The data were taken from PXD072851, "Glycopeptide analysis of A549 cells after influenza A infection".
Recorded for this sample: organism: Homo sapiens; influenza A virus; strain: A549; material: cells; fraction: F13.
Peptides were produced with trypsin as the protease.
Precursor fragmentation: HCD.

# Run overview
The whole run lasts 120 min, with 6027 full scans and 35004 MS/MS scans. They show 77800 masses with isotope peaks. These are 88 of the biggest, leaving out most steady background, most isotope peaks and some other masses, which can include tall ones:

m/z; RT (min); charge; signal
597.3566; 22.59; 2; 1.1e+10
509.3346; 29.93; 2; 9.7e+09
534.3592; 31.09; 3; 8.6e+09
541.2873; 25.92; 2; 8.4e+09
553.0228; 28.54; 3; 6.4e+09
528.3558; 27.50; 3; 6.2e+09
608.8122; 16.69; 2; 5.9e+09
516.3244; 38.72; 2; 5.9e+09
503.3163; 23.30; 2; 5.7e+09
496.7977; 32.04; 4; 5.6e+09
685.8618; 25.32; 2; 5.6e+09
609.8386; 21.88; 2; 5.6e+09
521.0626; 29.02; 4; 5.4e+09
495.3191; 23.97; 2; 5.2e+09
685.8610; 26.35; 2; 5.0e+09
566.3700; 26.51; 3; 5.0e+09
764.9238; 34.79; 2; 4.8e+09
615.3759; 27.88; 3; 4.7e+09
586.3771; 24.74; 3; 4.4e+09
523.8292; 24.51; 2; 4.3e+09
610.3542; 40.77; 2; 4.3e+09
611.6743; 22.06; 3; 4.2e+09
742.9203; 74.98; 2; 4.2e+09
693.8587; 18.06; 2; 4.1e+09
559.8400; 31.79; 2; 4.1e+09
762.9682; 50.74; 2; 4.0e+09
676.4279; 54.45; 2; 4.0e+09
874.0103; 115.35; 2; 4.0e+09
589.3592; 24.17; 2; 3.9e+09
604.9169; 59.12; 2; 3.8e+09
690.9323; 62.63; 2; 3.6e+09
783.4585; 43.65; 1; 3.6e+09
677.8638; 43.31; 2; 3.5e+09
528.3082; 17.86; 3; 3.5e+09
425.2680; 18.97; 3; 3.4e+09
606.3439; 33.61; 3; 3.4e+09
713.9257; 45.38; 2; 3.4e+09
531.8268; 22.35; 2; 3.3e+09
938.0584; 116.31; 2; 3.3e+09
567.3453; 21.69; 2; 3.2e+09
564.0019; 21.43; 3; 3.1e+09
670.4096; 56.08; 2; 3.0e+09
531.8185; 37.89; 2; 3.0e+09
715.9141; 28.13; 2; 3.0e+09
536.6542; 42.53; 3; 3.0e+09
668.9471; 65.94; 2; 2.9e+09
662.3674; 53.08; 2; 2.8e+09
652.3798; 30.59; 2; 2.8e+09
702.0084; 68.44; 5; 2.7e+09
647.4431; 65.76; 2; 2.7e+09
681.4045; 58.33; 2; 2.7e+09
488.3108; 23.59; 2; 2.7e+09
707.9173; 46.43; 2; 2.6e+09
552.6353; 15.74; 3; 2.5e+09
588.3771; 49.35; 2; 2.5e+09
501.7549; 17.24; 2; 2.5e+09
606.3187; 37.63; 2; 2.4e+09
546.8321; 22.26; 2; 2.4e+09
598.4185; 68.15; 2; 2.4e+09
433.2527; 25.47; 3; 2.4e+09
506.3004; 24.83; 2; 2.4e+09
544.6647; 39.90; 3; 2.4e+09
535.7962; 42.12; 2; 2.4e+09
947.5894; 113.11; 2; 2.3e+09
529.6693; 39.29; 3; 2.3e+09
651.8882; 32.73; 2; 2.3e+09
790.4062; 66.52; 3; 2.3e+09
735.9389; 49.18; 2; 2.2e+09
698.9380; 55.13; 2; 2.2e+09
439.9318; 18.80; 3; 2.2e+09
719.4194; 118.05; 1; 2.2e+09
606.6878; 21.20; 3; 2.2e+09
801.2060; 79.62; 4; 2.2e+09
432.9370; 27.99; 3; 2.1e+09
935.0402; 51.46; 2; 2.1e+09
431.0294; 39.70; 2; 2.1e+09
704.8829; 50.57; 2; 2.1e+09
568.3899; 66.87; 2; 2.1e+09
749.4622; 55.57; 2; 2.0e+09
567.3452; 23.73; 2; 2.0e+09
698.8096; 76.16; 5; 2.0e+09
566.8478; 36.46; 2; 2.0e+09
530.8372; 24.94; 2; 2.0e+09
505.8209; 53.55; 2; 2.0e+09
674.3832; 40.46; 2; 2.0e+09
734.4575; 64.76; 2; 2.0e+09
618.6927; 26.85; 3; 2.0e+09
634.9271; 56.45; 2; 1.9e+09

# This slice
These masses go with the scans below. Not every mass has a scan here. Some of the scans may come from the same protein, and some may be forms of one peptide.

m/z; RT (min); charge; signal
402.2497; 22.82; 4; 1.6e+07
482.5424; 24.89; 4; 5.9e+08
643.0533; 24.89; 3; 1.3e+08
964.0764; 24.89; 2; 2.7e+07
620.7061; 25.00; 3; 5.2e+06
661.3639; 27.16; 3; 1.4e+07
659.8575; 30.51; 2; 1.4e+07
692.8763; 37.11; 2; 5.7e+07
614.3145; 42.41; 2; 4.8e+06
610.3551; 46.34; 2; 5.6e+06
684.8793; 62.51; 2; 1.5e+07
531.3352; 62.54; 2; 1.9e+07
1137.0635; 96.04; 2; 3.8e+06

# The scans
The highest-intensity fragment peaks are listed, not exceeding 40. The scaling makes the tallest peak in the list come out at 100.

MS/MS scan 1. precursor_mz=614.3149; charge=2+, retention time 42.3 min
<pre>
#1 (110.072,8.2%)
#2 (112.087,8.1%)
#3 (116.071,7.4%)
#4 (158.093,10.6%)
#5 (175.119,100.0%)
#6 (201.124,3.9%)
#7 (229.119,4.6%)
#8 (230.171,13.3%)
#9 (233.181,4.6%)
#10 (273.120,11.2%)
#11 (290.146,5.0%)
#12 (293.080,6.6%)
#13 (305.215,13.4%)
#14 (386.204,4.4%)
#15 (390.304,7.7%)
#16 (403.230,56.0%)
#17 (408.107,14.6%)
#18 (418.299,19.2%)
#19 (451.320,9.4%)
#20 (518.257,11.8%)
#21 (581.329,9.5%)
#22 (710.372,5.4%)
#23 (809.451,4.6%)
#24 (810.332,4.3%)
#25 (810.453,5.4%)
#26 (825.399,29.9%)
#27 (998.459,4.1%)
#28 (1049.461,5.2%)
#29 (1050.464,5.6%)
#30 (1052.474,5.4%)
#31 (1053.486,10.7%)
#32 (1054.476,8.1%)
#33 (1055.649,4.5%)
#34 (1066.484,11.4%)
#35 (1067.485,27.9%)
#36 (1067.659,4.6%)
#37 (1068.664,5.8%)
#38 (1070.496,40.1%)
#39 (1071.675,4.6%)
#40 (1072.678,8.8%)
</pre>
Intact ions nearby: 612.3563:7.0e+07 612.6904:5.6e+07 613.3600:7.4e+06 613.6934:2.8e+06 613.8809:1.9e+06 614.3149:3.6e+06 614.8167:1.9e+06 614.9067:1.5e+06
Annotation: y1 +R at 175.119 | y2 +D at 290.146 | y3 +L at 403.230 | y4 +D at 518.257 | y6 +M[Dioxidation]E at 810.332 | b1 +[TMTpro]-L at 418.299 | b2 +M[Dioxidation] at 581.329 | b3 +E at 710.372 | b4 +D at 825.399 | y1-NH3 at 158.093 | y2-NH3 at 273.120 | y3-NH3 at 386.204 | a1 at 390.304 | internal DL-CO at 201.124 | internal DL at 229.119 | internal M[Dioxidation]E at 293.080 | internal M[Dioxidation]ED at 408.107 | imm(R-NH3) at 112.087 | tag ion at 305.215
Best hit: [TMTpro]-LM[Dioxidation]EDLDR
How sure: highly likely, 90%
Next best: none in contention
From: Protein S100-A6 (S100A6, P06703)

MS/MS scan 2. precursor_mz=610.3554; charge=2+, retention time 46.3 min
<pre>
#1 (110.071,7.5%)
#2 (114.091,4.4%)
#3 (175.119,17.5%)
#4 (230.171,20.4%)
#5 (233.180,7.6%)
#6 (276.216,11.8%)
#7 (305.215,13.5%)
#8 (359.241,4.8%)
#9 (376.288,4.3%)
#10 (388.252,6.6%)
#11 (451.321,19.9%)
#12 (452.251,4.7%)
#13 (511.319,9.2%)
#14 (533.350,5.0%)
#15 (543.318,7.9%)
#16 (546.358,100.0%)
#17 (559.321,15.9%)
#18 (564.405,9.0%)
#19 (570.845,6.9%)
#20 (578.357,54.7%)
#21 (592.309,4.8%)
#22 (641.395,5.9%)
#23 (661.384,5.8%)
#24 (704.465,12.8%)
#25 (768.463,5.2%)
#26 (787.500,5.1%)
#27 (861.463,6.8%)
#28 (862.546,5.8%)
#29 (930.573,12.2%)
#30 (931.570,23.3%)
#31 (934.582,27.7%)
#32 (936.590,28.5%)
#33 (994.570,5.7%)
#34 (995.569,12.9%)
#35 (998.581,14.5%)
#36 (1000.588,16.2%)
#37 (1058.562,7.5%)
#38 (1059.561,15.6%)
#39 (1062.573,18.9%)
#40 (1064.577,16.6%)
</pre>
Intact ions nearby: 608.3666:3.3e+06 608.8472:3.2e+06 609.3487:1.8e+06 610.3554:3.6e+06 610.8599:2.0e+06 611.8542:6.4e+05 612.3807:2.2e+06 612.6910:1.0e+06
Annotation: y1 +R at 175.119 | y3 +IA at 359.241 | y5 +AE at 559.321 | b2 +[TMTpro]-LQ at 546.358 | b3 +D at 661.384 | b5 +AE at 861.463 | tag ion at 305.215
Best hit: [TMTpro]-LQDAEIAR
How sure: highly likely, 95%
Next best: none in contention
From: Protein S100-A6 (S100A6, P06703)

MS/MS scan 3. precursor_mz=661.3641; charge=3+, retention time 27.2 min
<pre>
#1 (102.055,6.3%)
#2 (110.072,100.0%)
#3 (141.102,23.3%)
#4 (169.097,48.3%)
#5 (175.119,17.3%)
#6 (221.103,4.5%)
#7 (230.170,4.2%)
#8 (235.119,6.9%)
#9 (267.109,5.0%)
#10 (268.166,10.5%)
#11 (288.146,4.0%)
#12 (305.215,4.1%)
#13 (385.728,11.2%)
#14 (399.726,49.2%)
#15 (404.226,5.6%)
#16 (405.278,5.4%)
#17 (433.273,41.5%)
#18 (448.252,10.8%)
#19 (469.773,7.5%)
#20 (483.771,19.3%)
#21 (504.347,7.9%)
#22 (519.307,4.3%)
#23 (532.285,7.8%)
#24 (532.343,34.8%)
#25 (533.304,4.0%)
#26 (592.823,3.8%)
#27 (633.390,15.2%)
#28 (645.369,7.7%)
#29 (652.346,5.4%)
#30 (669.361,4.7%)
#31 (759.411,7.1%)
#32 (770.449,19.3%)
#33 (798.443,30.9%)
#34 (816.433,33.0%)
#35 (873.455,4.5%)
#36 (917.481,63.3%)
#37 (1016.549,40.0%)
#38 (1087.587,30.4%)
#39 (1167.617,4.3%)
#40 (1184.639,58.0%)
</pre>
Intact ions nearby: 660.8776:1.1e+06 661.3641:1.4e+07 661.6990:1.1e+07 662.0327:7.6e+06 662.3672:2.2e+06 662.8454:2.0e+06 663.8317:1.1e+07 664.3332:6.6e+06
Annotation: y1 +R at 175.119 | y3 +TQ at 404.226 | y4 +Q at 532.285 | y5 +L at 645.369 | y6 +N at 759.411 | y7 +G at 816.433 | y8 +T at 917.481 | y9 +V at 1016.549 | y10 +A at 1087.587 | y11 +P at 1184.639 | y11^2 at 592.823 | b1 +[TMTpro]-Q at 433.273 | b2 +V at 532.343 | b4 +EH at 798.443 | b4^2 at 399.726 | b5^2 +P at 448.252 | b6^2 +A at 483.771 | b7^2 +V at 533.304 | b10^2 +TGN at 669.361 | y11-NH3 at 1167.617 | y12-H2O^2 at 652.346 | a1 at 405.278 | a2 at 504.347 | a3 at 633.390 | a4 at 770.449 | internal PA-CO at 141.102 | internal PA at 169.097 | internal HP at 235.119 | internal EH at 267.109 | internal PAV at 268.166 | imm(E) at 102.055 | imm(H) at 110.072 | tag ion at 305.215
Best hit: [TMTpro]-QVEHPAVTGNLQTQR
How sure: almost certain, 99%
Next best: none in contention
From: Cell adhesion molecule 1 (CADM1, Q9BY67)

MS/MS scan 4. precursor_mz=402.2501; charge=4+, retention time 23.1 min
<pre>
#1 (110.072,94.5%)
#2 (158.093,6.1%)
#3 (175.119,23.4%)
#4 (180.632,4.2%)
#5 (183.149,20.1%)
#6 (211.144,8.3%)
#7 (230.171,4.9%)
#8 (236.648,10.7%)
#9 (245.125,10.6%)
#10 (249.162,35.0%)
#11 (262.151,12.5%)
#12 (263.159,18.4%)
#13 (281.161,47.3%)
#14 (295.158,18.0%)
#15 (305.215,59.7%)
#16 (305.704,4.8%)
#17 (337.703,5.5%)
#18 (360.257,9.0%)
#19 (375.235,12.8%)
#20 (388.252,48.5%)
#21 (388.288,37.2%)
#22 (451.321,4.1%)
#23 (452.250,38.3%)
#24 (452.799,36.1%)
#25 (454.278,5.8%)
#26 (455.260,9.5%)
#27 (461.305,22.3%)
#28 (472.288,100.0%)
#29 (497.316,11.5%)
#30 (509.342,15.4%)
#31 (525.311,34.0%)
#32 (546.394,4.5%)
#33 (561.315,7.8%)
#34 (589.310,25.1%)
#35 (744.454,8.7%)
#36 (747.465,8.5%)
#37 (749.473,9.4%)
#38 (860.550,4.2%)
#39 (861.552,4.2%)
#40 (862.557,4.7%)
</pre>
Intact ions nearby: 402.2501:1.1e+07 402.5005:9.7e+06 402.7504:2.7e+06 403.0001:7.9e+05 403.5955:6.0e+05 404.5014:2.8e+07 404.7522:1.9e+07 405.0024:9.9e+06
Annotation: y1 +R at 175.119 | y2 +S at 262.151 | y3 +I at 375.235 | y4 +P at 472.288 | y4^2 at 236.648 | y5^2 +K[TMTpro] at 452.799 | y6^2 +L at 509.342 | b1 +[TMTpro]-M[Oxidation] at 452.250 | b2 +H at 589.310 | b2^2 at 295.158 | y1-NH3 at 158.093 | y2-NH3 at 245.125 | y4-H2O at 454.278 | y4-NH3 at 455.260 | b2-CH4SO at 525.311 | a2 at 561.315 | internal PI-CO at 183.149 | internal PI at 211.144 | internal LK[TMTpro] at 546.394 | imm(H) at 110.072 | tag ion at 305.215
Best hit: [TMTpro]-M[Oxidation]HLK[TMTpro]PISR
How sure: almost certain, 99%
Next best: none in contention
From: Splicing factor U2AF 35 kDa subunit (U2AF1, Q01081)

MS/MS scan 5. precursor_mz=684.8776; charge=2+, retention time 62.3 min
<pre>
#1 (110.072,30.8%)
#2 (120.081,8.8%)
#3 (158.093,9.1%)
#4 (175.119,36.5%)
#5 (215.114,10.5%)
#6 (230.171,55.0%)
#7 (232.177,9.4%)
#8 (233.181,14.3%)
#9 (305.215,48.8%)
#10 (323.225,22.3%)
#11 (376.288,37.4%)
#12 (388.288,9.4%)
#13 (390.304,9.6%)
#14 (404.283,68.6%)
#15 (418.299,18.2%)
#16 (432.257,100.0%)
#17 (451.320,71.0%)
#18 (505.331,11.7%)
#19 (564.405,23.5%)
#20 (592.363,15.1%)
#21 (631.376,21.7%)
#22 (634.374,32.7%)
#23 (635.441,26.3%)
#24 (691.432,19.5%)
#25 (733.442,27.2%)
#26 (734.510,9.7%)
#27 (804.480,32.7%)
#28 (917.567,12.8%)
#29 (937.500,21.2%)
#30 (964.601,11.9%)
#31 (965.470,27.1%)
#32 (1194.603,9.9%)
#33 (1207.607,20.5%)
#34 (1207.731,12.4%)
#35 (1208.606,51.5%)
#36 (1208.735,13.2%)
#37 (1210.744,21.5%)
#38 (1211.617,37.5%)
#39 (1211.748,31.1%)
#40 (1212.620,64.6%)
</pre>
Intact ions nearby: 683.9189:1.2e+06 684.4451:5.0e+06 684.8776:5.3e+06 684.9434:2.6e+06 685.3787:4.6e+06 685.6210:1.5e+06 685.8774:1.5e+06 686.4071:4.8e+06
Annotation: y1 +R at 175.119 | y4 +TVG at 432.257 | y9 at 965.470 | b1 +[TMTpro]-V at 404.283 | b3 +ST at 592.363 | b4 +V at 691.432 | b6 +MD at 937.500 | y1-NH3 at 158.093 | y2-NH3 at 215.114 | a1 at 376.288 | tag ion at 305.215
Best hit: [TMTpro]-VSTVMDTVGR
How sure: almost certain, 98%
Next best: none in contention
From: Complex I assembly factor ACAD9, mitochondrial (ACAD9, Q9H845)
Another precursor seems to contribute: [TMTpro]-VTEVALK[TMTpro] [z=2] - y1 at 451.320 | b2 at 505.331 | y2 at 564.405 | b3 at 634.374 | y3 at 635.441 | b4 at 733.442 | y4 at 734.510 | b5 at 804.480 | b6 at 917.567 | y6 at 964.601

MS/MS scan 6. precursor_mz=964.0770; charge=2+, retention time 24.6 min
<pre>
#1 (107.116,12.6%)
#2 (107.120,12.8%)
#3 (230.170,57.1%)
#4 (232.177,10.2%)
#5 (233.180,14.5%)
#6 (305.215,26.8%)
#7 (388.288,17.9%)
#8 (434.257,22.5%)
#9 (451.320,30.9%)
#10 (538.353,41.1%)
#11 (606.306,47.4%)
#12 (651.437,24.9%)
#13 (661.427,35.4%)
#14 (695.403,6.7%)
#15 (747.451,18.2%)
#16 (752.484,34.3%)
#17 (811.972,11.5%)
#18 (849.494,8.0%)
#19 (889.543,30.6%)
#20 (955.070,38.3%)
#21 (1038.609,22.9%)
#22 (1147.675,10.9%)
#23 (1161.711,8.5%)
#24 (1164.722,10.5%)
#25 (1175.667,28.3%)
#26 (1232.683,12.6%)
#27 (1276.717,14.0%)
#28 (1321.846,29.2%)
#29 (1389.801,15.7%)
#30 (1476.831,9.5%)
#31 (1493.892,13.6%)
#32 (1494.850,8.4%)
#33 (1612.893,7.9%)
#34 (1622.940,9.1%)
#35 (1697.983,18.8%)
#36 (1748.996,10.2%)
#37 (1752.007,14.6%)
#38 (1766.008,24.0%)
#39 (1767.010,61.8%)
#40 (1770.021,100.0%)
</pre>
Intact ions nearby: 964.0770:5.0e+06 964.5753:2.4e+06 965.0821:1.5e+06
Annotation: y1 +K[TMTpro] at 451.320 | y2 +S at 538.353 | y3 +L at 651.437 | y4 +T at 752.484 | y5 +H at 889.543 | y6 +K[TMTpro] at 1321.846 | y6^2 at 661.427 | y8 +GD at 1493.892 | y8^2 at 747.451 | b1 +[TMTpro]-E at 434.257 | b3 +GD at 606.306 | b4 +K[TMTpro] at 1038.609 | b5 +H at 1175.667 | b6 +T at 1276.717 | b7 +L at 1389.801 | b7^2 at 695.403 | b8 +S at 1476.831 | a5 at 1147.675 | precursor-H2O^2 at 955.070 | tag ion at 305.215
Best hit: [TMTpro]-EGDK[TMTpro]HTLSK[TMTpro]
How sure: almost certain, 99%
Next best: none in contention
From: Protein S100-A6 (S100A6, P06703)

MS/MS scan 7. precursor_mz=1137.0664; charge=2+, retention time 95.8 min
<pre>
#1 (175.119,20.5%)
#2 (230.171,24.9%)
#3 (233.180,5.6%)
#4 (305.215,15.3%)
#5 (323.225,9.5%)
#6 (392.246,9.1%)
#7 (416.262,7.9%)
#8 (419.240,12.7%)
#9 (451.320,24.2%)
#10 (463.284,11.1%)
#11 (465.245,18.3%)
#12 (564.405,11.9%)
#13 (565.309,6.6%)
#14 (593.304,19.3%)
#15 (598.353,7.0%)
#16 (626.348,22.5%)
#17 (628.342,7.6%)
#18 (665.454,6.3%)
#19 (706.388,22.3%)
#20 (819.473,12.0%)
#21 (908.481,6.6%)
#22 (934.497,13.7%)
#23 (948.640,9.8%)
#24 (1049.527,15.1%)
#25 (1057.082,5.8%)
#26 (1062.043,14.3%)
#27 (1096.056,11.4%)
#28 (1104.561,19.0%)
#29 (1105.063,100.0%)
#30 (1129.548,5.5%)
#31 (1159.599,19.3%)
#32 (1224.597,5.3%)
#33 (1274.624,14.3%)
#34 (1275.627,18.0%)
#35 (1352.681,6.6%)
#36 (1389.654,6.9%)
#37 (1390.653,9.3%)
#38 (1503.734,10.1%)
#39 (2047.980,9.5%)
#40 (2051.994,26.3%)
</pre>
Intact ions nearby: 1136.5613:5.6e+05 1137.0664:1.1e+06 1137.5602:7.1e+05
Annotation: y1 +R at 175.119 | y3 +QL at 416.262 | b1 +[TMTpro]-C[Carbamidomethyl] at 465.245 | b2 +Q at 593.304 | b3 +L at 706.388 | b4 +L at 819.473 | b5 +D at 934.497 | b6 +D at 1049.527 | y5-CH4SO at 628.342 | y10-CH4SO at 1159.599 | y11-CH4SO at 1274.624 | y12-CH4SO at 1389.654 | a2 at 565.309 | precursor-CH4SO^2 at 1104.561 | tag ion at 305.215 | precursor-CH4SO^2 13C at 1105.063 | y11-CH4SO 13C at 1275.627 | y12-CH4SO 13C at 1390.653
Best hit: [TMTpro]-C[Carbamidomethyl]QLLDDLTTSEM[Oxidation]EQLR with an M+1 precursor
How sure: almost certain, 99%
Next best: none in contention
From: Ubiquitin carboxyl-terminal hydrolase 24 (USP24, Q9UPU5)

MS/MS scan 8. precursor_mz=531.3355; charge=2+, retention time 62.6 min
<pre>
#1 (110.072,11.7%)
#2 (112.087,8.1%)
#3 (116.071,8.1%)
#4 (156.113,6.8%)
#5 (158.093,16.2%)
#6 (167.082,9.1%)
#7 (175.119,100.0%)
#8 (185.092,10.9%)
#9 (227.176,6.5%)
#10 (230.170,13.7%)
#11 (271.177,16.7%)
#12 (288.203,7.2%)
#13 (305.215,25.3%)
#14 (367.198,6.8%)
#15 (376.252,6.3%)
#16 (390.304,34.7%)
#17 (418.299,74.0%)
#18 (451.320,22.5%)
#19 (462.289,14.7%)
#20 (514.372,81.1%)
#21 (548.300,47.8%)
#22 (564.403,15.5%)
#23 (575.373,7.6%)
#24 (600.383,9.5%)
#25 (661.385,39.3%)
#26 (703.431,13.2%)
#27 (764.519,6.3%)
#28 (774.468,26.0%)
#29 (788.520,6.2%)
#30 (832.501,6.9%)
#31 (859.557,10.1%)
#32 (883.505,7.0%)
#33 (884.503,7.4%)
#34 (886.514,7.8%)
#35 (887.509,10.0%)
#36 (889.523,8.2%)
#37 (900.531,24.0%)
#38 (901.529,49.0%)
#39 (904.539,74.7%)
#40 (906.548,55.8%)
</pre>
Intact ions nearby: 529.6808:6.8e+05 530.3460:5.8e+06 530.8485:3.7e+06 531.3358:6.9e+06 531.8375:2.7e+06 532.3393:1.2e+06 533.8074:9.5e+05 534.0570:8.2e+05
Annotation: y1 +R at 175.119 | y2 +L at 288.203 | y4 +LL at 514.372 | b1 +[TMTpro]-A at 376.252 | b3 +GD at 548.300 | b4 +L at 661.385 | b5 +L at 774.468 | y1-NH3 at 158.093 | y2-NH3 at 271.177 | imm(R-NH3) at 112.087 | tag ion at 305.215
Best hit: [TMTpro]-AGDLLLR
How sure: almost certain, 99%
Next best: none in contention
From: Ubiquitin carboxyl-terminal hydrolase 24 (USP24, Q9UPU5)

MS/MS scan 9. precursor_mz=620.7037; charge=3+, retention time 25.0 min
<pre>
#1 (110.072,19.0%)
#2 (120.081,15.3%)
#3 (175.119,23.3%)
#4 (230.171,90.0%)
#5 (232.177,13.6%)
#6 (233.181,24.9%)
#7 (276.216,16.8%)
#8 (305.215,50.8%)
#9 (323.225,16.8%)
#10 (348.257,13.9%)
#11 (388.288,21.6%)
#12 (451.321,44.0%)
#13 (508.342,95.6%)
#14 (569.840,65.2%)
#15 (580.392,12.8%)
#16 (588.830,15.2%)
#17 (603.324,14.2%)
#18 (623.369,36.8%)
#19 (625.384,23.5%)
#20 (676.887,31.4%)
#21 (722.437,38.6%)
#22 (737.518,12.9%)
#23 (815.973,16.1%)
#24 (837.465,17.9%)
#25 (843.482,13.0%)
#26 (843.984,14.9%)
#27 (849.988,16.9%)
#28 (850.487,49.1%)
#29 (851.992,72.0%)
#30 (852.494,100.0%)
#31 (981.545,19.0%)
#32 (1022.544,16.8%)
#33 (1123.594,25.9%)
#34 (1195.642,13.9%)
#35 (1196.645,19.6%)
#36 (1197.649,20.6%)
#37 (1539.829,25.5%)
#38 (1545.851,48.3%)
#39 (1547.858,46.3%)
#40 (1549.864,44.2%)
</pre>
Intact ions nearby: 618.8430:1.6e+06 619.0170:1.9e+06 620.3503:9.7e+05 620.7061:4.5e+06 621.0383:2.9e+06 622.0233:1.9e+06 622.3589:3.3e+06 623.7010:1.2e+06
Annotation: y1 +K[TMTpro] at 451.321 | y2 +G at 508.342 | y3 +D at 623.369 | y4 +V at 722.437 | y5 +D at 837.465 | y7 +GQ at 1022.544 | y8 +T at 1123.594 | b1 +[TMTpro]-K[TMTpro] at 737.518 | b5^2 at 569.840 | b7^2 +VD at 676.887 | tag ion at 305.215
Best hit: [TMTpro]-K[TMTpro]TGQDVDGK[TMTpro]
How sure: almost certain, 99%
Next best: none in contention
From: EF-hand calcium-binding domain-containing protein 14 (EFCAB14, O75071)

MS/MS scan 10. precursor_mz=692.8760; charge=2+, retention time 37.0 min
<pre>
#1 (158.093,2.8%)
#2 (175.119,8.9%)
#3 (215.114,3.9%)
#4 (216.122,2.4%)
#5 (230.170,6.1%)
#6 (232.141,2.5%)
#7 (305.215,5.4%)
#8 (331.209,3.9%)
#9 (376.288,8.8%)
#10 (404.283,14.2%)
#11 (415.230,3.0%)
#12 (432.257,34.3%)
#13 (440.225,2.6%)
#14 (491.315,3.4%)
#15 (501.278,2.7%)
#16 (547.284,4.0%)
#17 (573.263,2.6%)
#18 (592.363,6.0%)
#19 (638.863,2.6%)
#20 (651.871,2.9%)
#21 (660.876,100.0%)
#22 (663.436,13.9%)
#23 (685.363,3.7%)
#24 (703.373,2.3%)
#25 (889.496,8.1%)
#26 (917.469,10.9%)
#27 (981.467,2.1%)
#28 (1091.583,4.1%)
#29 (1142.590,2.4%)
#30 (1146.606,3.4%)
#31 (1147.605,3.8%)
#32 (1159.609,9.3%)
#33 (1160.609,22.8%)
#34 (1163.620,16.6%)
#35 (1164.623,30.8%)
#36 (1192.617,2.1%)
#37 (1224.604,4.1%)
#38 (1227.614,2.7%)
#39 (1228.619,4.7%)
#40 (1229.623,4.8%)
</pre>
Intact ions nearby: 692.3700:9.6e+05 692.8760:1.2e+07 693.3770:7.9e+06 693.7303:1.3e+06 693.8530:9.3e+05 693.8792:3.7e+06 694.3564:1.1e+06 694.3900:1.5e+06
Compared with scan 5, the neutral mass is about 16.00 Da heavier. Recurring here: scan 5's b1, b3, y1 and y4. Shifted by that mass: that scan's y9 to 981.467.
Annotation: y1 +R at 175.119 | y2 +G at 232.141 | y3 +V at 331.209 | y4 +T at 432.257 | y5 +D at 547.284 | y9 at 981.467 | b1 +[TMTpro]-V at 404.283 | b2 +S at 491.315 | b3 +T at 592.363 | y1-NH3 at 158.093 | y2-NH3 at 215.114 | y4-NH3 at 415.230 | y9-CH4SO at 917.469 | b6-CH4SO at 889.496 | b9-H2O at 1192.617 | a1 at 376.288 | precursor-CH4SO^2 at 660.876 | tag ion at 305.215
Best hit: [TMTpro]-VSTVM[Oxidation]DTVGR
How sure: almost certain, 99%
Next best: none in contention
From: Complex I assembly factor ACAD9, mitochondrial (ACAD9, Q9H845)

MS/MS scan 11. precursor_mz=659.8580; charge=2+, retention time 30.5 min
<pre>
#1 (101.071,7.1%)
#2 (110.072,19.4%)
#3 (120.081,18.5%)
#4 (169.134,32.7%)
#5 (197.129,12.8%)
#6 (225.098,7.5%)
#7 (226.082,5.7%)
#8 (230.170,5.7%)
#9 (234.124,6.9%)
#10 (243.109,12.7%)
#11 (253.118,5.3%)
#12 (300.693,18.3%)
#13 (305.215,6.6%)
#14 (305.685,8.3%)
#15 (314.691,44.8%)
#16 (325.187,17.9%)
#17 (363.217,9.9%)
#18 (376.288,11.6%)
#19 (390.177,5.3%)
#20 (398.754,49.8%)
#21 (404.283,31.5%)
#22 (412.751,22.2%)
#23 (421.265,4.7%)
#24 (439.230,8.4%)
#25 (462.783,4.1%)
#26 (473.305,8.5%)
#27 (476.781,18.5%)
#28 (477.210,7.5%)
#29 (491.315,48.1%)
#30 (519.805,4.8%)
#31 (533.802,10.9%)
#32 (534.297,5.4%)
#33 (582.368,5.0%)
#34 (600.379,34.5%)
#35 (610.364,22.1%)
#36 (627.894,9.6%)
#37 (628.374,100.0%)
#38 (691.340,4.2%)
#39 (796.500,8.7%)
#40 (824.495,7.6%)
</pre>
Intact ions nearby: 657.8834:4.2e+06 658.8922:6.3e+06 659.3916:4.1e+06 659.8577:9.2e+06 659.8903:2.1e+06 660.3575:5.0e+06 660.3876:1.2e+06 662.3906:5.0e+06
Annotation: y2 +FS at 253.118 | y6 at 691.340 | b1 +[TMTpro]-V at 404.283 | b2 +S at 491.315 | b3 +H at 628.374 | b4^2 +P at 363.217 | b5 +V at 824.495 | b5^2 at 412.751 | b6^2 +Q at 476.781 | b7^2 +N at 533.802 | y4-H2O at 477.210 | b2-H2O at 473.305 | b3-H2O at 610.364 | a1 at 376.288 | a3 at 600.379 | a5 at 796.500 | internal PV-CO at 169.134 | internal PV at 197.129 | internal SH at 225.098 | internal QN at 243.109 | internal PVQ at 325.187 | internal QNF at 390.177 | internal PVQN at 439.230 | imm(Q) at 101.071 | imm(H) at 110.072 | imm(F) at 120.081 | tag ion at 305.215
Best hit: [TMTpro]-VSHPVQNFS
How sure: almost certain, 99%
Next best: none in contention
From: Type 1 phosphatidylinositol 4,5-bisphosphate 4-phosphatase (PIP4P1, Q86T03)

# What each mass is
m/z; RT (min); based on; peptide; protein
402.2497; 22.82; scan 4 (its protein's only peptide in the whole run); [TMTpro]-M[Oxidation]HLK[TMTpro]PISR; U2AF1 (rests on one peptide)
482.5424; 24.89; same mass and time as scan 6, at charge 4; [TMTpro]-EGDK[TMTpro]HTLSK[TMTpro]; S100A6
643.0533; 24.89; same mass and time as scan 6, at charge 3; [TMTpro]-EGDK[TMTpro]HTLSK[TMTpro]; S100A6
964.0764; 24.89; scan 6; [TMTpro]-EGDK[TMTpro]HTLSK[TMTpro]; S100A6
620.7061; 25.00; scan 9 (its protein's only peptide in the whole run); [TMTpro]-K[TMTpro]TGQDVDGK[TMTpro]; EFCAB14 (rests on one peptide)
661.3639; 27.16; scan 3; [TMTpro]-QVEHPAVTGNLQTQR; CADM1
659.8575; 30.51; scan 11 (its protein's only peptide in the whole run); [TMTpro]-VSHPVQNFS; PIP4P1 (rests on one peptide)
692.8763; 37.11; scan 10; [TMTpro]-VSTVM[Oxidation]DTVGR; ACAD9
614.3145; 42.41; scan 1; [TMTpro]-LM[Dioxidation]EDLDR; S100A6
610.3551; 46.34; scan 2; [TMTpro]-LQDAEIAR; S100A6
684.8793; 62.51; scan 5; [TMTpro]-VSTVMDTVGR; ACAD9
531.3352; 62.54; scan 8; [TMTpro]-AGDLLLR; USP24
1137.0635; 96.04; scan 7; [TMTpro]-C[Carbamidomethyl]QLLDDLTTSEM[Oxidation]EQLR with an M+1 precursor; USP24

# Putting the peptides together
- Scans 1, 2 and 6: 3 peptides of Protein S100-A6 (S100A6, P06703). These scans cover residues 23-31 and 48-62 of its 90 residues.
- Scans 7 and 8: 2 peptides of Ubiquitin carboxyl-terminal hydrolase 24 (USP24, Q9UPU5). These scans cover residues 1516-1531 and 2299-2305 of its 2620 residues.